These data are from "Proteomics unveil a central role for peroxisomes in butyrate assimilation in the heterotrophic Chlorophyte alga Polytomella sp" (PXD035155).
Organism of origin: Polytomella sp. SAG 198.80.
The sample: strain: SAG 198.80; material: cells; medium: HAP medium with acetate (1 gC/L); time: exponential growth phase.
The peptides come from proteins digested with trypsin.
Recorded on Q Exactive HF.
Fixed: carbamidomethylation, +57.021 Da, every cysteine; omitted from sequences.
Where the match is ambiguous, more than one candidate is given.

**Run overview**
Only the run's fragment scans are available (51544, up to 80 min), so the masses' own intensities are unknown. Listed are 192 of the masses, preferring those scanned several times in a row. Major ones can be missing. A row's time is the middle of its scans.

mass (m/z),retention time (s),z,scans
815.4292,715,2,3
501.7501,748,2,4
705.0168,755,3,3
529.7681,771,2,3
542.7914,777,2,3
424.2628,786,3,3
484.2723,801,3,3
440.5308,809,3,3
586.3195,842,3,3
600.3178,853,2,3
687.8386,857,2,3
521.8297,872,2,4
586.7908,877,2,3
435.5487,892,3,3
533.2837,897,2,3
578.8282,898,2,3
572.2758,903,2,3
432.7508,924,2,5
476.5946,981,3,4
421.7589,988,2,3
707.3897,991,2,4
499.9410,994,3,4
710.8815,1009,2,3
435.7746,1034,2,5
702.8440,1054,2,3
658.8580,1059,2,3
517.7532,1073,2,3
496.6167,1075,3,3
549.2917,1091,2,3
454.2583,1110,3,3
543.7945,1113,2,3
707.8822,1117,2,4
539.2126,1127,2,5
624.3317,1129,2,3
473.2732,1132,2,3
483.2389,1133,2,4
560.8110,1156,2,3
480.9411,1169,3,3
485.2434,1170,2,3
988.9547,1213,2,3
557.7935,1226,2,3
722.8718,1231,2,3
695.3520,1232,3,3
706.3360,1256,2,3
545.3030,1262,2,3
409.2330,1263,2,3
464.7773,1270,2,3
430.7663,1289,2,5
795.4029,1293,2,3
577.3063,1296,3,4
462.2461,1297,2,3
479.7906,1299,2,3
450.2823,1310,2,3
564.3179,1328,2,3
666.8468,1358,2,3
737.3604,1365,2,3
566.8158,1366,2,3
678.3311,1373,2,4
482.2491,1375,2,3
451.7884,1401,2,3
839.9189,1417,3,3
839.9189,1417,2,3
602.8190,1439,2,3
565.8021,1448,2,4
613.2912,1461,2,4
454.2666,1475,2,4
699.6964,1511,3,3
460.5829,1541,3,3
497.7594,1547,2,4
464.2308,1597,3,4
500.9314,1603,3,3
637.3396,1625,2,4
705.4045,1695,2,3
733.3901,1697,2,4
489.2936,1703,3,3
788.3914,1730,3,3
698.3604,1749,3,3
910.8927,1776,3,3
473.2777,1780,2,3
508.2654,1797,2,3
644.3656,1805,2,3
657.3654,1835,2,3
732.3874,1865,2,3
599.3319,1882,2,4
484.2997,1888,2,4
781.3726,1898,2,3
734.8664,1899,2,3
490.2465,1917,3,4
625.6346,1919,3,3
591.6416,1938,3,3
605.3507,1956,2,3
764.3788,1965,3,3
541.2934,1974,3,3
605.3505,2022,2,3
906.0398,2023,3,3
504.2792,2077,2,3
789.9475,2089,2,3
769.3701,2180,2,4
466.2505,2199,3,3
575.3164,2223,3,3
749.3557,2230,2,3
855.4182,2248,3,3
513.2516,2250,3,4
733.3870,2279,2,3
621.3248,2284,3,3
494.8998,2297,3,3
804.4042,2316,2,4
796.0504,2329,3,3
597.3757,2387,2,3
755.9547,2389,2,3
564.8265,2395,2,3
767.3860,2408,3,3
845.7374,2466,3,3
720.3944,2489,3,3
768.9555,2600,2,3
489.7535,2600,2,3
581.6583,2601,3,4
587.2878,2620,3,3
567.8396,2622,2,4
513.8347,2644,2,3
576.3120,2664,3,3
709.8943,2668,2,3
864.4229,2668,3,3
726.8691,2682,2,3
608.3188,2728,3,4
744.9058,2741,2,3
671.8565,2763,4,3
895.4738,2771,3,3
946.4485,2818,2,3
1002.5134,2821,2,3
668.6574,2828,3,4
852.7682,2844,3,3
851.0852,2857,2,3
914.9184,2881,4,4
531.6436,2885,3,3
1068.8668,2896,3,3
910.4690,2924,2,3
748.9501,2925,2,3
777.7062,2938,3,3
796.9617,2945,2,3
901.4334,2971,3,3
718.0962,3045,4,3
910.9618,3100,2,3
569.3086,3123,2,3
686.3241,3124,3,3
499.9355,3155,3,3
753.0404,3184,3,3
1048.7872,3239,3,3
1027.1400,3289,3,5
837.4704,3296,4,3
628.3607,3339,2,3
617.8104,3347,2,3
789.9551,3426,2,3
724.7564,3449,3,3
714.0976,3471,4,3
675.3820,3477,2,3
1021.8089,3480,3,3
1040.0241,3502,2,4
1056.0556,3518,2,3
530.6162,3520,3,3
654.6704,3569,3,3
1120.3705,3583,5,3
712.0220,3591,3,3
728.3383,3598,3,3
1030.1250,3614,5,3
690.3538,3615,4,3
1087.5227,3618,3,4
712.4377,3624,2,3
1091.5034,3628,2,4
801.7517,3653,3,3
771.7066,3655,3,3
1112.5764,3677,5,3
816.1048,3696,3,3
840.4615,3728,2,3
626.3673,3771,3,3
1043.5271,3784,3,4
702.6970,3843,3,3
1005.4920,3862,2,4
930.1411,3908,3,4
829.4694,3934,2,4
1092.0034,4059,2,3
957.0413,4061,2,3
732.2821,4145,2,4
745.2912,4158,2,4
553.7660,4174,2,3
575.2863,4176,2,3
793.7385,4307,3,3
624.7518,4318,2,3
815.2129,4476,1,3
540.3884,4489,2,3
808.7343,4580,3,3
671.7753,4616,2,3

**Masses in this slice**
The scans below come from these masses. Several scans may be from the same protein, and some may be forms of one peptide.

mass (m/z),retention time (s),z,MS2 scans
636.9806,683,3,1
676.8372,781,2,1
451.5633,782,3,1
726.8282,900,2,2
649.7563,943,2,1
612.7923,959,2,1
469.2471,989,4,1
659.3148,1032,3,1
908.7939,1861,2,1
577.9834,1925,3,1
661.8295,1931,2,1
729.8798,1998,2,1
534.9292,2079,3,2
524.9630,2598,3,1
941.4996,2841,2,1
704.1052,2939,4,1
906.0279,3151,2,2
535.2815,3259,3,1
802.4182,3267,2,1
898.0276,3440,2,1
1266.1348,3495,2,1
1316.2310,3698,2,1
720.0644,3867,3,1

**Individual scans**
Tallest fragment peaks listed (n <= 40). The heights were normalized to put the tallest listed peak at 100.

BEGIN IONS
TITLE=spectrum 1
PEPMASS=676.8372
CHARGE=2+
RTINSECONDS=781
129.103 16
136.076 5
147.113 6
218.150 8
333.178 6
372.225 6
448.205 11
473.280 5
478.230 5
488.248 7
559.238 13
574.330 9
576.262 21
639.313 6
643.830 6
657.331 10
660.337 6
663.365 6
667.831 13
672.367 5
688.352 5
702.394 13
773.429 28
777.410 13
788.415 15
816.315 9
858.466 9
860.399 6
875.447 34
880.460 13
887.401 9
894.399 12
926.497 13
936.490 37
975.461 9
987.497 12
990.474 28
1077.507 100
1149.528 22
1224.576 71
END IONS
Fragment ions:
147.113 y1
218.150 y2
333.178 y3
448.205 y4
576.262 y5
788.415 y7
875.447 y8
990.474 y9
1077.507 y10
1224.576 y11
478.230 b4
777.410 b7
129.103 y1-H2O
559.238 y5-NH3
660.337 b6-H2O
667.831 precursor-H2O^2
First choice: KFSDSIVQDDAK
Assignment confidence: firm, 99%
Could also be: none in contention

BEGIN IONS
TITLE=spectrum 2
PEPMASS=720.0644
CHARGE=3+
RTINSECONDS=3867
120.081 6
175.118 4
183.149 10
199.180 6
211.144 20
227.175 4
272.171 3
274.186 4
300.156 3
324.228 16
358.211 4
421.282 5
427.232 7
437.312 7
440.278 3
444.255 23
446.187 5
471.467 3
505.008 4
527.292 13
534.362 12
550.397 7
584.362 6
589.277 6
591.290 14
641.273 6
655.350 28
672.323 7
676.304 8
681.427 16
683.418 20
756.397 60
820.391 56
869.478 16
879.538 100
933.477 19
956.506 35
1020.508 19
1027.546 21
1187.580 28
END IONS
Fragment ions:
175.118 y1
444.255 y4
591.290 y5
820.391 y7
933.477 y8
1020.508 y9
227.175 b2
324.228 b3
437.312 b4
550.397 b5
427.232 y4-NH3
527.292 y5-CH4SO
655.350 y6-CH4SO
756.397 y7-CH4SO
869.478 y8-CH4SO
956.506 y9-CH4SO
1027.546 y10-CH4SO
1187.580 y11-CH4SO
199.180 a2
358.211 internal-PLF
421.282 internal-PLLP
534.362 internal-PLLPL
589.277 internal-PLFCA
681.427 internal-PLLPLF
120.081 F immonium
First choice: LLPLLPLFCASLTQM(ox)PTAR
Assignment confidence: firm, 99%
Could also be: none in contention

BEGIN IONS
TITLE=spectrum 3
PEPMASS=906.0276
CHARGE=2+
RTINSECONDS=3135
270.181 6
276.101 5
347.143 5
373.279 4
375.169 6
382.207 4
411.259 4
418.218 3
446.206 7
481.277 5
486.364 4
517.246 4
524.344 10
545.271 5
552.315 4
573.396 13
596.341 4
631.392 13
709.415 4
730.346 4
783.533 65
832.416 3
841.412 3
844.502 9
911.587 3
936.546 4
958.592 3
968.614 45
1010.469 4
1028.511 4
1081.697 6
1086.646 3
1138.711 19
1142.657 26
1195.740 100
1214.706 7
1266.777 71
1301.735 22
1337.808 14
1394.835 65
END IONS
Fragment ions:
373.279 y3
486.364 y4
573.396 y5
783.533 y7
911.587 y8
968.614 y9
1081.697 y10
1138.711 y11
1195.740 y12
1266.777 y13
1337.808 y14
1394.835 y15
270.181 b3
545.271 b6
730.346 b9
1028.511 b12
481.277 b6-CH4SO
552.315 b7-CH4SO
276.101 internal-M(ox)GA
375.169 internal-AVM(ox)G
411.259 internal-PLSL
524.344 internal-PLSLL
First choice: VAVM(ox)GAAGGIGQPLSLLLK
Assignment confidence: firm, 99%
Could also be: none in contention

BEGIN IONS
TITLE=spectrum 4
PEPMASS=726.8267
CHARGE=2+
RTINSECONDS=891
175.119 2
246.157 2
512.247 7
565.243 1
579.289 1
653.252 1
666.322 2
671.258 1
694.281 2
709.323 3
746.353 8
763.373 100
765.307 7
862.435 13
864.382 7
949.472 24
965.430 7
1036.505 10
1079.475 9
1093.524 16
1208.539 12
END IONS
Fragment ions:
175.119 y1
246.157 y2
579.289 y5
666.322 y6
763.373 y7
862.435 y8
949.472 y9
1036.505 y10
1093.524 y11
1208.539 y12
746.353 y7-NH3
671.258 b8-H2O
First choice: GGEDGSSVPSGFEAR with an M+1 precursor
Assignment confidence: firm, 99%
Could also be: none in contention

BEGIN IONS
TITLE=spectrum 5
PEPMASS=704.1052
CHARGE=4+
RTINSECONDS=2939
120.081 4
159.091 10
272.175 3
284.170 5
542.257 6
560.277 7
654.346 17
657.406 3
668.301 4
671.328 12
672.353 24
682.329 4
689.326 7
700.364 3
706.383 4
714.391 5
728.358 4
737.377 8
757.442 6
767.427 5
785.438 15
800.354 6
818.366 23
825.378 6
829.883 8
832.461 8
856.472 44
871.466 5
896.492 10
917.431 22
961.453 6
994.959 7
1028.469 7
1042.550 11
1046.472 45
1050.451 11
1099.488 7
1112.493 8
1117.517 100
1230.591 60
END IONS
Fragment ions:
284.170 y2
560.277 y4
689.326 y5
818.366 y6
917.431 y7
1046.472 y8
1117.517 y9
1230.591 y10
829.883 y14^2
672.353 b6
785.438 b7
856.472 b8
1042.550 b9
800.354 y6-H2O
1028.469 y8-H2O
654.346 b6-H2O
767.427 b7-H2O
757.442 a7
120.081 F immonium
159.091 W immonium
First choice: KVVDETIAWIDANQLAEVEEFEHK
Assignment confidence: firm, 99%
Could also be: none in contention

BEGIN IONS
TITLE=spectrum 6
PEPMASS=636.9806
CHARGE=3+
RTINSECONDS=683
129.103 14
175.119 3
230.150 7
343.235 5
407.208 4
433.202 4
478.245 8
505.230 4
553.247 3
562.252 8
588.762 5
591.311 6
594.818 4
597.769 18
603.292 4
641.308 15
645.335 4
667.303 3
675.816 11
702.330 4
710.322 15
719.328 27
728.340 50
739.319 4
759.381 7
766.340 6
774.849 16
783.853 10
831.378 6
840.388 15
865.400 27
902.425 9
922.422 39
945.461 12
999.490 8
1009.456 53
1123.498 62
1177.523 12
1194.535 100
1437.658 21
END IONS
Fragment ions:
175.119 y1
407.208 y3
478.245 y4
641.308 y5
728.340 y6
865.400 y7
433.202 y7^2
922.422 y8
1009.456 y9
505.230 y9^2
1123.498 y10
562.252 y10^2
1194.535 y11
597.769 y11^2
675.816 y13^2
1437.658 y14
719.328 y14^2
783.853 y15^2
840.388 y16^2
230.150 b2
343.235 b3
553.247 y10-H2O^2
588.762 y11-H2O^2
667.303 y13-NH3^2
774.849 y15-H2O^2
First choice: TKLESGVANSGHSYAMTR
Assignment confidence: firm, 98%
Could also be: none in contention

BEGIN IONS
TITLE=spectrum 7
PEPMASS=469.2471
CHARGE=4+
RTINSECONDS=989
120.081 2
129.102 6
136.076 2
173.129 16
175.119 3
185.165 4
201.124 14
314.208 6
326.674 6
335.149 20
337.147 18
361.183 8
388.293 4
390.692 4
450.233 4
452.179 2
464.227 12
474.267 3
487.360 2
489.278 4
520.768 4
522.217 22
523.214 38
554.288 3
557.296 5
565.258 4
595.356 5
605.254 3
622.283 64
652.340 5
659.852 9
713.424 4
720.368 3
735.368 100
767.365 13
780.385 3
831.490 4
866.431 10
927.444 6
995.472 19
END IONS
Fragment ions:
175.119 y1
361.183 y3
489.278 y4
652.340 y5
326.674 y5^2
767.365 y6
866.431 y7
995.472 y8
659.852 y11^2
136.076 Y immonium
First choice: AGPSDKPLIEVDYKGER
Assignment confidence: firm, 99%
Could also be: none in contention

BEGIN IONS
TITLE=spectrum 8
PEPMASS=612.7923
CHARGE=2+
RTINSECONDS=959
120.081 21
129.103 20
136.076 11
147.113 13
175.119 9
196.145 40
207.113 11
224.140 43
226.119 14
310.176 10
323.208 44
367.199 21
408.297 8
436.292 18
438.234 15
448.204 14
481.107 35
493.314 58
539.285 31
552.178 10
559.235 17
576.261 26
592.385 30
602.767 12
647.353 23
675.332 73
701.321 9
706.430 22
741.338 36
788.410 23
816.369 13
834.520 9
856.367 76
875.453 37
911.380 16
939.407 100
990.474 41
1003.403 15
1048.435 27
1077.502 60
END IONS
Compared with scan 1, the neutral mass is about 128.09 Da lighter. Shared peaks include that scan's y1, y4, y5, y7, y8, y9 and y10.
Fragment ions:
147.113 y1
448.204 y4
576.261 y5
675.332 y6
788.410 y7
875.453 y8
438.234 y8^2
990.474 y9
1077.502 y10
129.103 y1-H2O
559.235 y5-NH3
207.113 a2
120.081 F immonium
First choice: FSDSIVQDDAK
Assignment confidence: firm, 99%
Could also be: none in contention

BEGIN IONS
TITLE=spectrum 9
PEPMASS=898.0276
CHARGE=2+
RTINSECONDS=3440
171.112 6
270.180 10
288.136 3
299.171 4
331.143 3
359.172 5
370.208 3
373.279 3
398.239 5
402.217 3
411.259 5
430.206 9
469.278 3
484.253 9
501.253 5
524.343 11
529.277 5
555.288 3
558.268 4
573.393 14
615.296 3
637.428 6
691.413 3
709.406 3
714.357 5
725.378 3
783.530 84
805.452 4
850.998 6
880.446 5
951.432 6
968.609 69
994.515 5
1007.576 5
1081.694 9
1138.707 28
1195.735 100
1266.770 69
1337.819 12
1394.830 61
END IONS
Relative to scan 3, this peptide measures about 16.00 Da lighter. The peaks in common include scan 3's y7, y9, y10, y11, y12, y13, y14 and y15. Moved by the same mass: that scan's b6 to 529.277, b9 to 714.357.
Fragment ions:
373.279 y3
573.393 y5
783.530 y7
968.609 y9
1081.694 y10
1138.707 y11
1195.735 y12
1266.770 y13
1337.819 y14
1394.830 y15
171.112 b2
270.180 b3
529.277 b6
714.357 b9
994.515 b12-H2O
288.136 internal-VMG
299.171 internal-IGQ
331.143 internal-MGAA
359.172 internal-AVMG
411.259 internal-PLSL
524.343 internal-PLSLL
637.428 internal-PLSLLL
First choice: VAVMGAAGGIGQPLSLLLK
Assignment confidence: firm, 99%
Could also be: none in contention

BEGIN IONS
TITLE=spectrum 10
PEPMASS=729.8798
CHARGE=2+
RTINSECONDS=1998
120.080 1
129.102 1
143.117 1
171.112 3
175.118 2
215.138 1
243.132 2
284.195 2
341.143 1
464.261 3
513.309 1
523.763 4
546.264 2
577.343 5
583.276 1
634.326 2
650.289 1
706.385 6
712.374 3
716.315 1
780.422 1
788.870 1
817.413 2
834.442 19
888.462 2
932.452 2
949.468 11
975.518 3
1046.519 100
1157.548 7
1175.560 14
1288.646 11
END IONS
Fragment ions:
175.118 y1
464.261 y4
577.343 y5
706.385 y6
834.442 y7
949.468 y8
1046.519 y9
523.763 y9^2
1175.560 y10
1288.646 y11
171.112 b2
284.195 b3
817.413 y7-NH3
1157.548 y10-H2O
143.117 a2
215.138 internal-LE-CO
243.132 internal-LE
341.143 internal-PDQ
120.080 F immonium
First choice: AVLEPDQELAFAR
Assignment confidence: firm, 99%
Could also be: none in contention

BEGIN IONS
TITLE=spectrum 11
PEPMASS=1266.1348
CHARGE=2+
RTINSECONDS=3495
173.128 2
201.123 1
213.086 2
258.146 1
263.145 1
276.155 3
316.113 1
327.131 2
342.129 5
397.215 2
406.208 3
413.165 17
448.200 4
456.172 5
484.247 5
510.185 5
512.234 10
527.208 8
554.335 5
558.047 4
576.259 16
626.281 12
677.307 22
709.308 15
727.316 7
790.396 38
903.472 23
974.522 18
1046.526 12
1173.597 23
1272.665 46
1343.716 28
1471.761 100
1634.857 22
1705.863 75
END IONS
Fragment ions:
276.155 y2
448.200 y4
576.259 y6
677.307 y7
790.396 y8
903.472 y9
974.522 y10
1173.597 y12
1272.665 y13
1343.716 y14
1471.761 y16
1634.857 y17
1705.863 y18
201.123 b2
727.316 b7
258.146 y2-H2O
709.308 b7-H2O
173.128 a2
213.086 internal-PD
316.113 internal-DEA
342.129 internal-PDE
413.165 internal-PDEA
456.172 internal-NPDE
512.234 internal-PDEAV
First choice: SINPDEAVAYGAAVQAAILTGAGDEK
Assignment confidence: fair, 75%
Could also be: SINPDEAVAYGAAVQAAILTGEGGEK (speculative, 25%)
Different peptides fit this precursor.

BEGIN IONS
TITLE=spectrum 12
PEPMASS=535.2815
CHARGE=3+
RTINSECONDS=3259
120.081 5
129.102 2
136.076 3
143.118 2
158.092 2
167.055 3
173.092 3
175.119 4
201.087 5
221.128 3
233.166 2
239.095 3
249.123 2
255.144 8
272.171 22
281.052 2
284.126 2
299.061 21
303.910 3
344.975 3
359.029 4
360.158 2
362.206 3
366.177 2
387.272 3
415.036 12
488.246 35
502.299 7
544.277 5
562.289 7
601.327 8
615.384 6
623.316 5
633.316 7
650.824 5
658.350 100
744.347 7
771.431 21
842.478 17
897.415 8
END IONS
Fragment ions:
175.119 y1
272.171 y2
488.246 y4
601.327 y5
658.350 y6
771.431 y7
842.478 y8
201.087 b2
562.289 b5
633.316 b6
158.092 y1-NH3
255.144 y2-NH3
284.126 b3-H2O
544.277 b5-H2O
744.347 b7-H2O
173.092 a2
221.128 internal-TF-CO
249.123 internal-TF
362.206 internal-TFL
120.081 F immonium
First choice: AETFLAEALGLSEPR
Assignment confidence: firm, 99%
Could also be: none in contention

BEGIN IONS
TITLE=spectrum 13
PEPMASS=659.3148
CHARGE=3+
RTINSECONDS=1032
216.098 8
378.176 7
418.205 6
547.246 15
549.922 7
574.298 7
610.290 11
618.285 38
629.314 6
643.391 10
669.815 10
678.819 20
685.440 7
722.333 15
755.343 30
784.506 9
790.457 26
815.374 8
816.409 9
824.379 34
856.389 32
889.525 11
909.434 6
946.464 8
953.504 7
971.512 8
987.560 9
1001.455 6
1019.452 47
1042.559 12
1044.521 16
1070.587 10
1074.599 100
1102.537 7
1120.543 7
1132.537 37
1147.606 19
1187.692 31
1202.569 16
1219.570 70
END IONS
Fragment ions:
418.205 y4
547.246 y5
618.285 y6
755.343 y7
378.176 y7^2
856.389 y8
1019.452 y9
1132.537 y10
1219.570 y11
610.290 y11^2
678.819 y12^2
722.333 y13^2
824.379 y15^2
909.434 y17^2
216.098 b3
1120.543 b11
669.815 y12-H2O^2
815.374 y15-H2O^2
1102.537 b11-H2O
First choice: TGGLGFSHSLYTHAEEGGR
Assignment confidence: firm, 99%
Could also be: none in contention

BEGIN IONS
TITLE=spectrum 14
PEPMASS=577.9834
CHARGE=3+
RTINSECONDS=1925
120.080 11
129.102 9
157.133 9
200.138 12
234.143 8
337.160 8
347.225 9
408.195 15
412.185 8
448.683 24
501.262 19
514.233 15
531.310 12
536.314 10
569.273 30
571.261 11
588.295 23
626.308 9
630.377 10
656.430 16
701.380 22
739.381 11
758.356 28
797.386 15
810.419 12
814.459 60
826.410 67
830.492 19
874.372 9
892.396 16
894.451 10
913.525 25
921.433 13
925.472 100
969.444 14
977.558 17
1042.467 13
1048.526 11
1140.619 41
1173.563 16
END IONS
Fragment ions:
234.143 y2
347.225 y3
656.430 y6
830.492 y8
977.558 y9
1140.619 y10
1173.563 b12
129.102 y1-H2O
157.133 a2
120.080 F immonium
First choice: LAAAGHAYFSSPLVLSK
Assignment confidence: good, 90%
Could also be: none in contention

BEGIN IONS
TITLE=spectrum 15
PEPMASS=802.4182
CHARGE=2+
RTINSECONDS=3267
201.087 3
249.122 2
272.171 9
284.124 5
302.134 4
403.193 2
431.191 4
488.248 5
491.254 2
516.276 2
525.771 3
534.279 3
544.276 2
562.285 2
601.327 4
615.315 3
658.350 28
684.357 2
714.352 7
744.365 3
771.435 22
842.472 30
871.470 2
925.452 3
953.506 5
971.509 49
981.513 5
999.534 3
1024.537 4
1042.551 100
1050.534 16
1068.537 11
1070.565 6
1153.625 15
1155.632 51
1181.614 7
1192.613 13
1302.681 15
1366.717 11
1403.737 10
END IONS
Same neutral mass as scan 12, at another charge and at about the same time. Recurring here: that scan's b2, b5, y2, y4, y5, y6, y7 and y8.
Fragment ions:
272.171 y2
488.248 y4
601.327 y5
658.350 y6
771.435 y7
842.472 y8
971.509 y9
1042.551 y10
1155.632 y11
1403.737 y13
201.087 b2
302.134 b3
562.285 b5
953.506 y9-H2O
1024.537 y10-H2O
284.124 b3-H2O
431.191 b4-H2O
544.276 b5-H2O
615.315 b6-H2O
249.122 internal-TF
First choice: AETFLAEALGLSEPR
Assignment confidence: firm, 99%
Could also be: none in contention

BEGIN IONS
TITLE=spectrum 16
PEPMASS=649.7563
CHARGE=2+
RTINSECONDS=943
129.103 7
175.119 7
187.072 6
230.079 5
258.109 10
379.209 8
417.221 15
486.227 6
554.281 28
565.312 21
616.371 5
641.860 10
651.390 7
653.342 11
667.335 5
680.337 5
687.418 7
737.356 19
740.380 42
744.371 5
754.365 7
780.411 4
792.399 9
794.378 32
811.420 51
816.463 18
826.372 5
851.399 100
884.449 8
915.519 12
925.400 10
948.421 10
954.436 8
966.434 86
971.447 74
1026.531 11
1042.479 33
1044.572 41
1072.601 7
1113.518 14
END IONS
Fragment ions:
175.119 y1
379.209 y3
565.312 y5
680.337 y6
737.356 y7
794.378 y8
851.399 y9
966.434 y10
948.421 y10-H2O
230.079 internal-DGG
First choice: DGCDGGGDSVFGR
Assignment confidence: firm, 99%
Could also be: none in contention

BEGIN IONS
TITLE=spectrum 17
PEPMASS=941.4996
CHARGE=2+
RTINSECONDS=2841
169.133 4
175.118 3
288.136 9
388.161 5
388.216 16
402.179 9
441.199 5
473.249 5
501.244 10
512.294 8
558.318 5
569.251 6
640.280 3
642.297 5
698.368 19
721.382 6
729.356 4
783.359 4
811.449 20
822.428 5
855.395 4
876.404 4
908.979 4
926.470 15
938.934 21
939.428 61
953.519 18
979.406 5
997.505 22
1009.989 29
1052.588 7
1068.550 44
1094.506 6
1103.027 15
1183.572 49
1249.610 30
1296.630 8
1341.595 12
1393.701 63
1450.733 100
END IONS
Fragment ions:
388.216 y4
558.318 y6
721.382 y7
822.428 y8
First choice: LFATSIAENITYGLPSGK
Assignment confidence: tentative, 60%
Could also be: anything else (tentative, 40%)

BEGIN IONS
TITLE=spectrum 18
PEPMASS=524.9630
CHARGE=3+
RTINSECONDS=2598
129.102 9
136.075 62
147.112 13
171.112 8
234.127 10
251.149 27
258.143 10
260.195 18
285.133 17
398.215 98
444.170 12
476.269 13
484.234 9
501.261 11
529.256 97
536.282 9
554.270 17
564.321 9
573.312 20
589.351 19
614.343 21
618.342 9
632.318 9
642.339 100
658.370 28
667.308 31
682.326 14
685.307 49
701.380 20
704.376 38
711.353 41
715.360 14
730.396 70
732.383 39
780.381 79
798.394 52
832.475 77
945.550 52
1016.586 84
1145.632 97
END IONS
Fragment ions:
147.112 y1
260.195 y2
476.269 y4
589.351 y5
704.376 y6
832.475 y7
945.550 y8
1016.586 y9
1145.632 y10
573.312 y10^2
658.370 y12^2
730.396 y14^2
171.112 b2
258.143 b3
129.102 y1-H2O
564.321 y10-H2O^2
First choice: LGSGLEALKDLSELK
Assignment confidence: firm, 99%
Could also be: none in contention

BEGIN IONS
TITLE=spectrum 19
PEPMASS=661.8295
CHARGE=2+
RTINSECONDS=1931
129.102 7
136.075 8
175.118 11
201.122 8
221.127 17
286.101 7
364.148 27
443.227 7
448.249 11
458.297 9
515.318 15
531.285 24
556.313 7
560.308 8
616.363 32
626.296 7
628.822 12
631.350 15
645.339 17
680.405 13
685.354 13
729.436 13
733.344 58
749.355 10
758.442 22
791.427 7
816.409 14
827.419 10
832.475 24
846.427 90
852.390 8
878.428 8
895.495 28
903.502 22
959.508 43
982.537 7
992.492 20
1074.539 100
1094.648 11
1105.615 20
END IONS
Fragment ions:
175.118 y1
531.285 y4
733.344 y6
846.427 y7
959.508 y8
1074.539 y9
364.148 b3
221.127 a2
201.122 internal-LS
First choice: TFDILSDQEVR
Assignment confidence: firm, 99%
Could also be: none in contention

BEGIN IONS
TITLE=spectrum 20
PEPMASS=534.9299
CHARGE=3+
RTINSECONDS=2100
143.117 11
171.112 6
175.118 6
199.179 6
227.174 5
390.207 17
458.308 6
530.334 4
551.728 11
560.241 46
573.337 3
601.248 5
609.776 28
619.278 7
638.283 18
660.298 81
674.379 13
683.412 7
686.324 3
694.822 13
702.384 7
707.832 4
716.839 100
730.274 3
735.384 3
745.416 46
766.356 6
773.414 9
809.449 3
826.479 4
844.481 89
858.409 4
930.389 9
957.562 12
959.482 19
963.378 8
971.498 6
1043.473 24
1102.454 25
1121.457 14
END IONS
Fragment ions: none
First choice: no confident match

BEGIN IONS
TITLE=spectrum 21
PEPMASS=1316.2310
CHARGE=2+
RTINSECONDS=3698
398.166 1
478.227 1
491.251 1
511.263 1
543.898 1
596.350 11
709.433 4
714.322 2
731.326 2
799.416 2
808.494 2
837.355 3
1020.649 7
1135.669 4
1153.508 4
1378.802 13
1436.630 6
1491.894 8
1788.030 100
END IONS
Fragment ions:
596.350 y6
709.433 y7
808.494 y8
1020.649 y10
1135.669 y11
1378.802 y14
1491.894 y15
1788.030 y18
731.326 b7
398.166 internal-GPDQ
First choice: GYLGPDQLPQALSGVDLVVIPAGVPR
Assignment confidence: good, 90%
Could also be: none in contention

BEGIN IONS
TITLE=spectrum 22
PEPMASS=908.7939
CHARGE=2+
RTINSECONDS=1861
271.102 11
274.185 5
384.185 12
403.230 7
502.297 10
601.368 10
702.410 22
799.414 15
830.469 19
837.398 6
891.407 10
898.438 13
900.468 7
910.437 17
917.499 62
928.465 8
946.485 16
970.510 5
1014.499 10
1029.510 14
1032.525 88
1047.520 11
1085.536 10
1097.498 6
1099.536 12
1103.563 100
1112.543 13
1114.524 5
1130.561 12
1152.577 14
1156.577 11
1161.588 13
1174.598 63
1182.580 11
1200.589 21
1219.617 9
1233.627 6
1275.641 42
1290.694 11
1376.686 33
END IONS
Fragment ions: none
First choice: unknown

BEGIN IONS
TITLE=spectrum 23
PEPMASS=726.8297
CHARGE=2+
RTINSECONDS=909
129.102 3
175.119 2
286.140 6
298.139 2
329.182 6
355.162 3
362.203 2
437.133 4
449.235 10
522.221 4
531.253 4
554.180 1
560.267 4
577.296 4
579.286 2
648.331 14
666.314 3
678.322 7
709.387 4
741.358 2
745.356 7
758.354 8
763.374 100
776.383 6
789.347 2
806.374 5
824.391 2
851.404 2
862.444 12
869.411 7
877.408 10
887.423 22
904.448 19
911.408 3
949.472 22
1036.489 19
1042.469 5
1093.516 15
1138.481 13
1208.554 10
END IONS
Fragment ions:
175.119 y1
579.286 y5
666.314 y6
763.374 y7
862.444 y8
949.472 y9
1036.489 y10
1093.516 y11
1208.554 y12
745.356 y7-H2O
First choice: GGEDGSSVPSGFEAR with an M+1 precursor
Assignment confidence: firm, 99%
Could also be: none in contention

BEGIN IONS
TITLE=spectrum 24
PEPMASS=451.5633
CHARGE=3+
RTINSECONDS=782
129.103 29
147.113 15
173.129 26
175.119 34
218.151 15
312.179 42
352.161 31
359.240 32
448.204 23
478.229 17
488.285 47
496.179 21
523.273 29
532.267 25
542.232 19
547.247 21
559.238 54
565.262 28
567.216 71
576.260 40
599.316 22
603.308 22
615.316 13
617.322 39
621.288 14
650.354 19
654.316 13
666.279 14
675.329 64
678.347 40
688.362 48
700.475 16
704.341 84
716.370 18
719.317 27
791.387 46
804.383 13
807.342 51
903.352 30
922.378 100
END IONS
The same neutral mass as scan 1, at another charge and at about the same time. Shared peaks include that scan's b4, y1, y2, y4 and y5.
Fragment ions:
147.113 y1
218.151 y2
448.204 y4
576.260 y5
675.329 y6
478.229 b4
565.262 b5
678.347 b6
129.103 y1-H2O
559.238 y5-NH3
547.247 b5-H2O
650.354 a6
First choice: KFSDSIVQDDAK
Assignment confidence: firm, 99%
Could also be: none in contention

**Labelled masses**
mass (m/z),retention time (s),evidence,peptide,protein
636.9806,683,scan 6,TKLESGVANSGHSYAMTR,Peptidase M16C associated domain-containing protein (A0A7S0UV25)
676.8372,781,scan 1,KFSDSIVQDDAK,Heat shock protein 70 (A0A7S0UIQ1)
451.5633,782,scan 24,KFSDSIVQDDAK,Heat shock protein 70 (A0A7S0UIQ1)
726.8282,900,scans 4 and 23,GGEDGSSVPSGFEAR with an M+1 precursor,Heat shock protein 70 (A0A7S0UIQ1)
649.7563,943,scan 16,DGCDGGGDSVFGR,Peptidase M16C associated domain-containing protein (A0A7S0UV25)
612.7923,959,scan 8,FSDSIVQDDAK,Heat shock protein 70 (A0A7S0UIQ1)
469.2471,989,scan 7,AGPSDKPLIEVDYKGER,Heat shock protein 70 (A0A7S0UIQ1)
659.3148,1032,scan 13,TGGLGFSHSLYTHAEEGGR,Peptidase M16C associated domain-containing protein (A0A7S0UV25)
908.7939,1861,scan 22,unassigned,-
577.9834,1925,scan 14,LAAAGHAYFSSPLVLSK,Malate dehydrogenase (A0A6U0UL10)
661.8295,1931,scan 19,TFDILSDQEVR,Glutaredoxin (A0A7S0VBN1)
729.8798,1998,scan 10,AVLEPDQELAFAR,Peptidase M16C associated domain-containing protein (A0A7S0UV25)
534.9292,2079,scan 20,unassigned,-
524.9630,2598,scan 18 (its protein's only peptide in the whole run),LGSGLEALKDLSELK,U2A'/phosphoprotein 32 family A C-terminal domain-containing protein (A0A7S0YF82) (rests on one peptide)
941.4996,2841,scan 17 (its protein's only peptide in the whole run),LFATSIAENITYGLPSGK (uncertain),"ABC transporter domain-containing protein (A0A7S0V7X7), if the peptide is right (rests on one peptide)"
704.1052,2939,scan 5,KVVDETIAWIDANQLAEVEEFEHK,Heat shock protein 70 (A0A7S0UIQ1)
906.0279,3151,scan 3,VAVM(ox)GAAGGIGQPLSLLLK,Malate dehydrogenase (A0A6U0UL10)
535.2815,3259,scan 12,AETFLAEALGLSEPR,Malate dehydrogenase (A0A6U0UL10)
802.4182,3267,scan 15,AETFLAEALGLSEPR,Malate dehydrogenase (A0A6U0UL10)
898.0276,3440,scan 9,VAVMGAAGGIGQPLSLLLK,Malate dehydrogenase (A0A6U0UL10)
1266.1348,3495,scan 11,SINPDEAVAYGAAVQAAILTGAGDEK (uncertain),"Heat shock protein 70 (A0A7S0UIQ1), if the peptide is right"
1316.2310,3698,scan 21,GYLGPDQLPQALSGVDLVVIPAGVPR,Malate dehydrogenase (A0A6U0UL10)
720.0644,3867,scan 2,LLPLLPLFCASLTQM(ox)PTAR,Peptidase M16C associated domain-containing protein (A0A7S0UV25)

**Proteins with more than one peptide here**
- Scans 1, 4, 5, 7, 8, 23 and 24: 5 peptides of Heat shock protein 70 (PPAR00522_LOCUS358, A0A7S0UIQ1, Polytomella parva). These scans cover residues 78-89, 97-113, 582-605 and 626-640 of its 658 residues. Scan 11 may belong here too.
- Scans 2, 6, 10, 13 and 16: 5 peptides of Peptidase M16C associated domain-containing protein (PPAR00522_LOCUS9137, A0A7S0UV25, Polytomella parva). These scans cover residues 14-39, 84-102, 116-134 and 181-198 of its 265 residues.
- Scans 3, 9, 12, 14, 15 and 21: 4 peptides of Malate dehydrogenase (PPAR00522_LOCUS4260, A0A6U0UL10, Polytomella parva). These scans cover residues 21-39, 73-98, 171-185 and 290-306 of its 364 residues.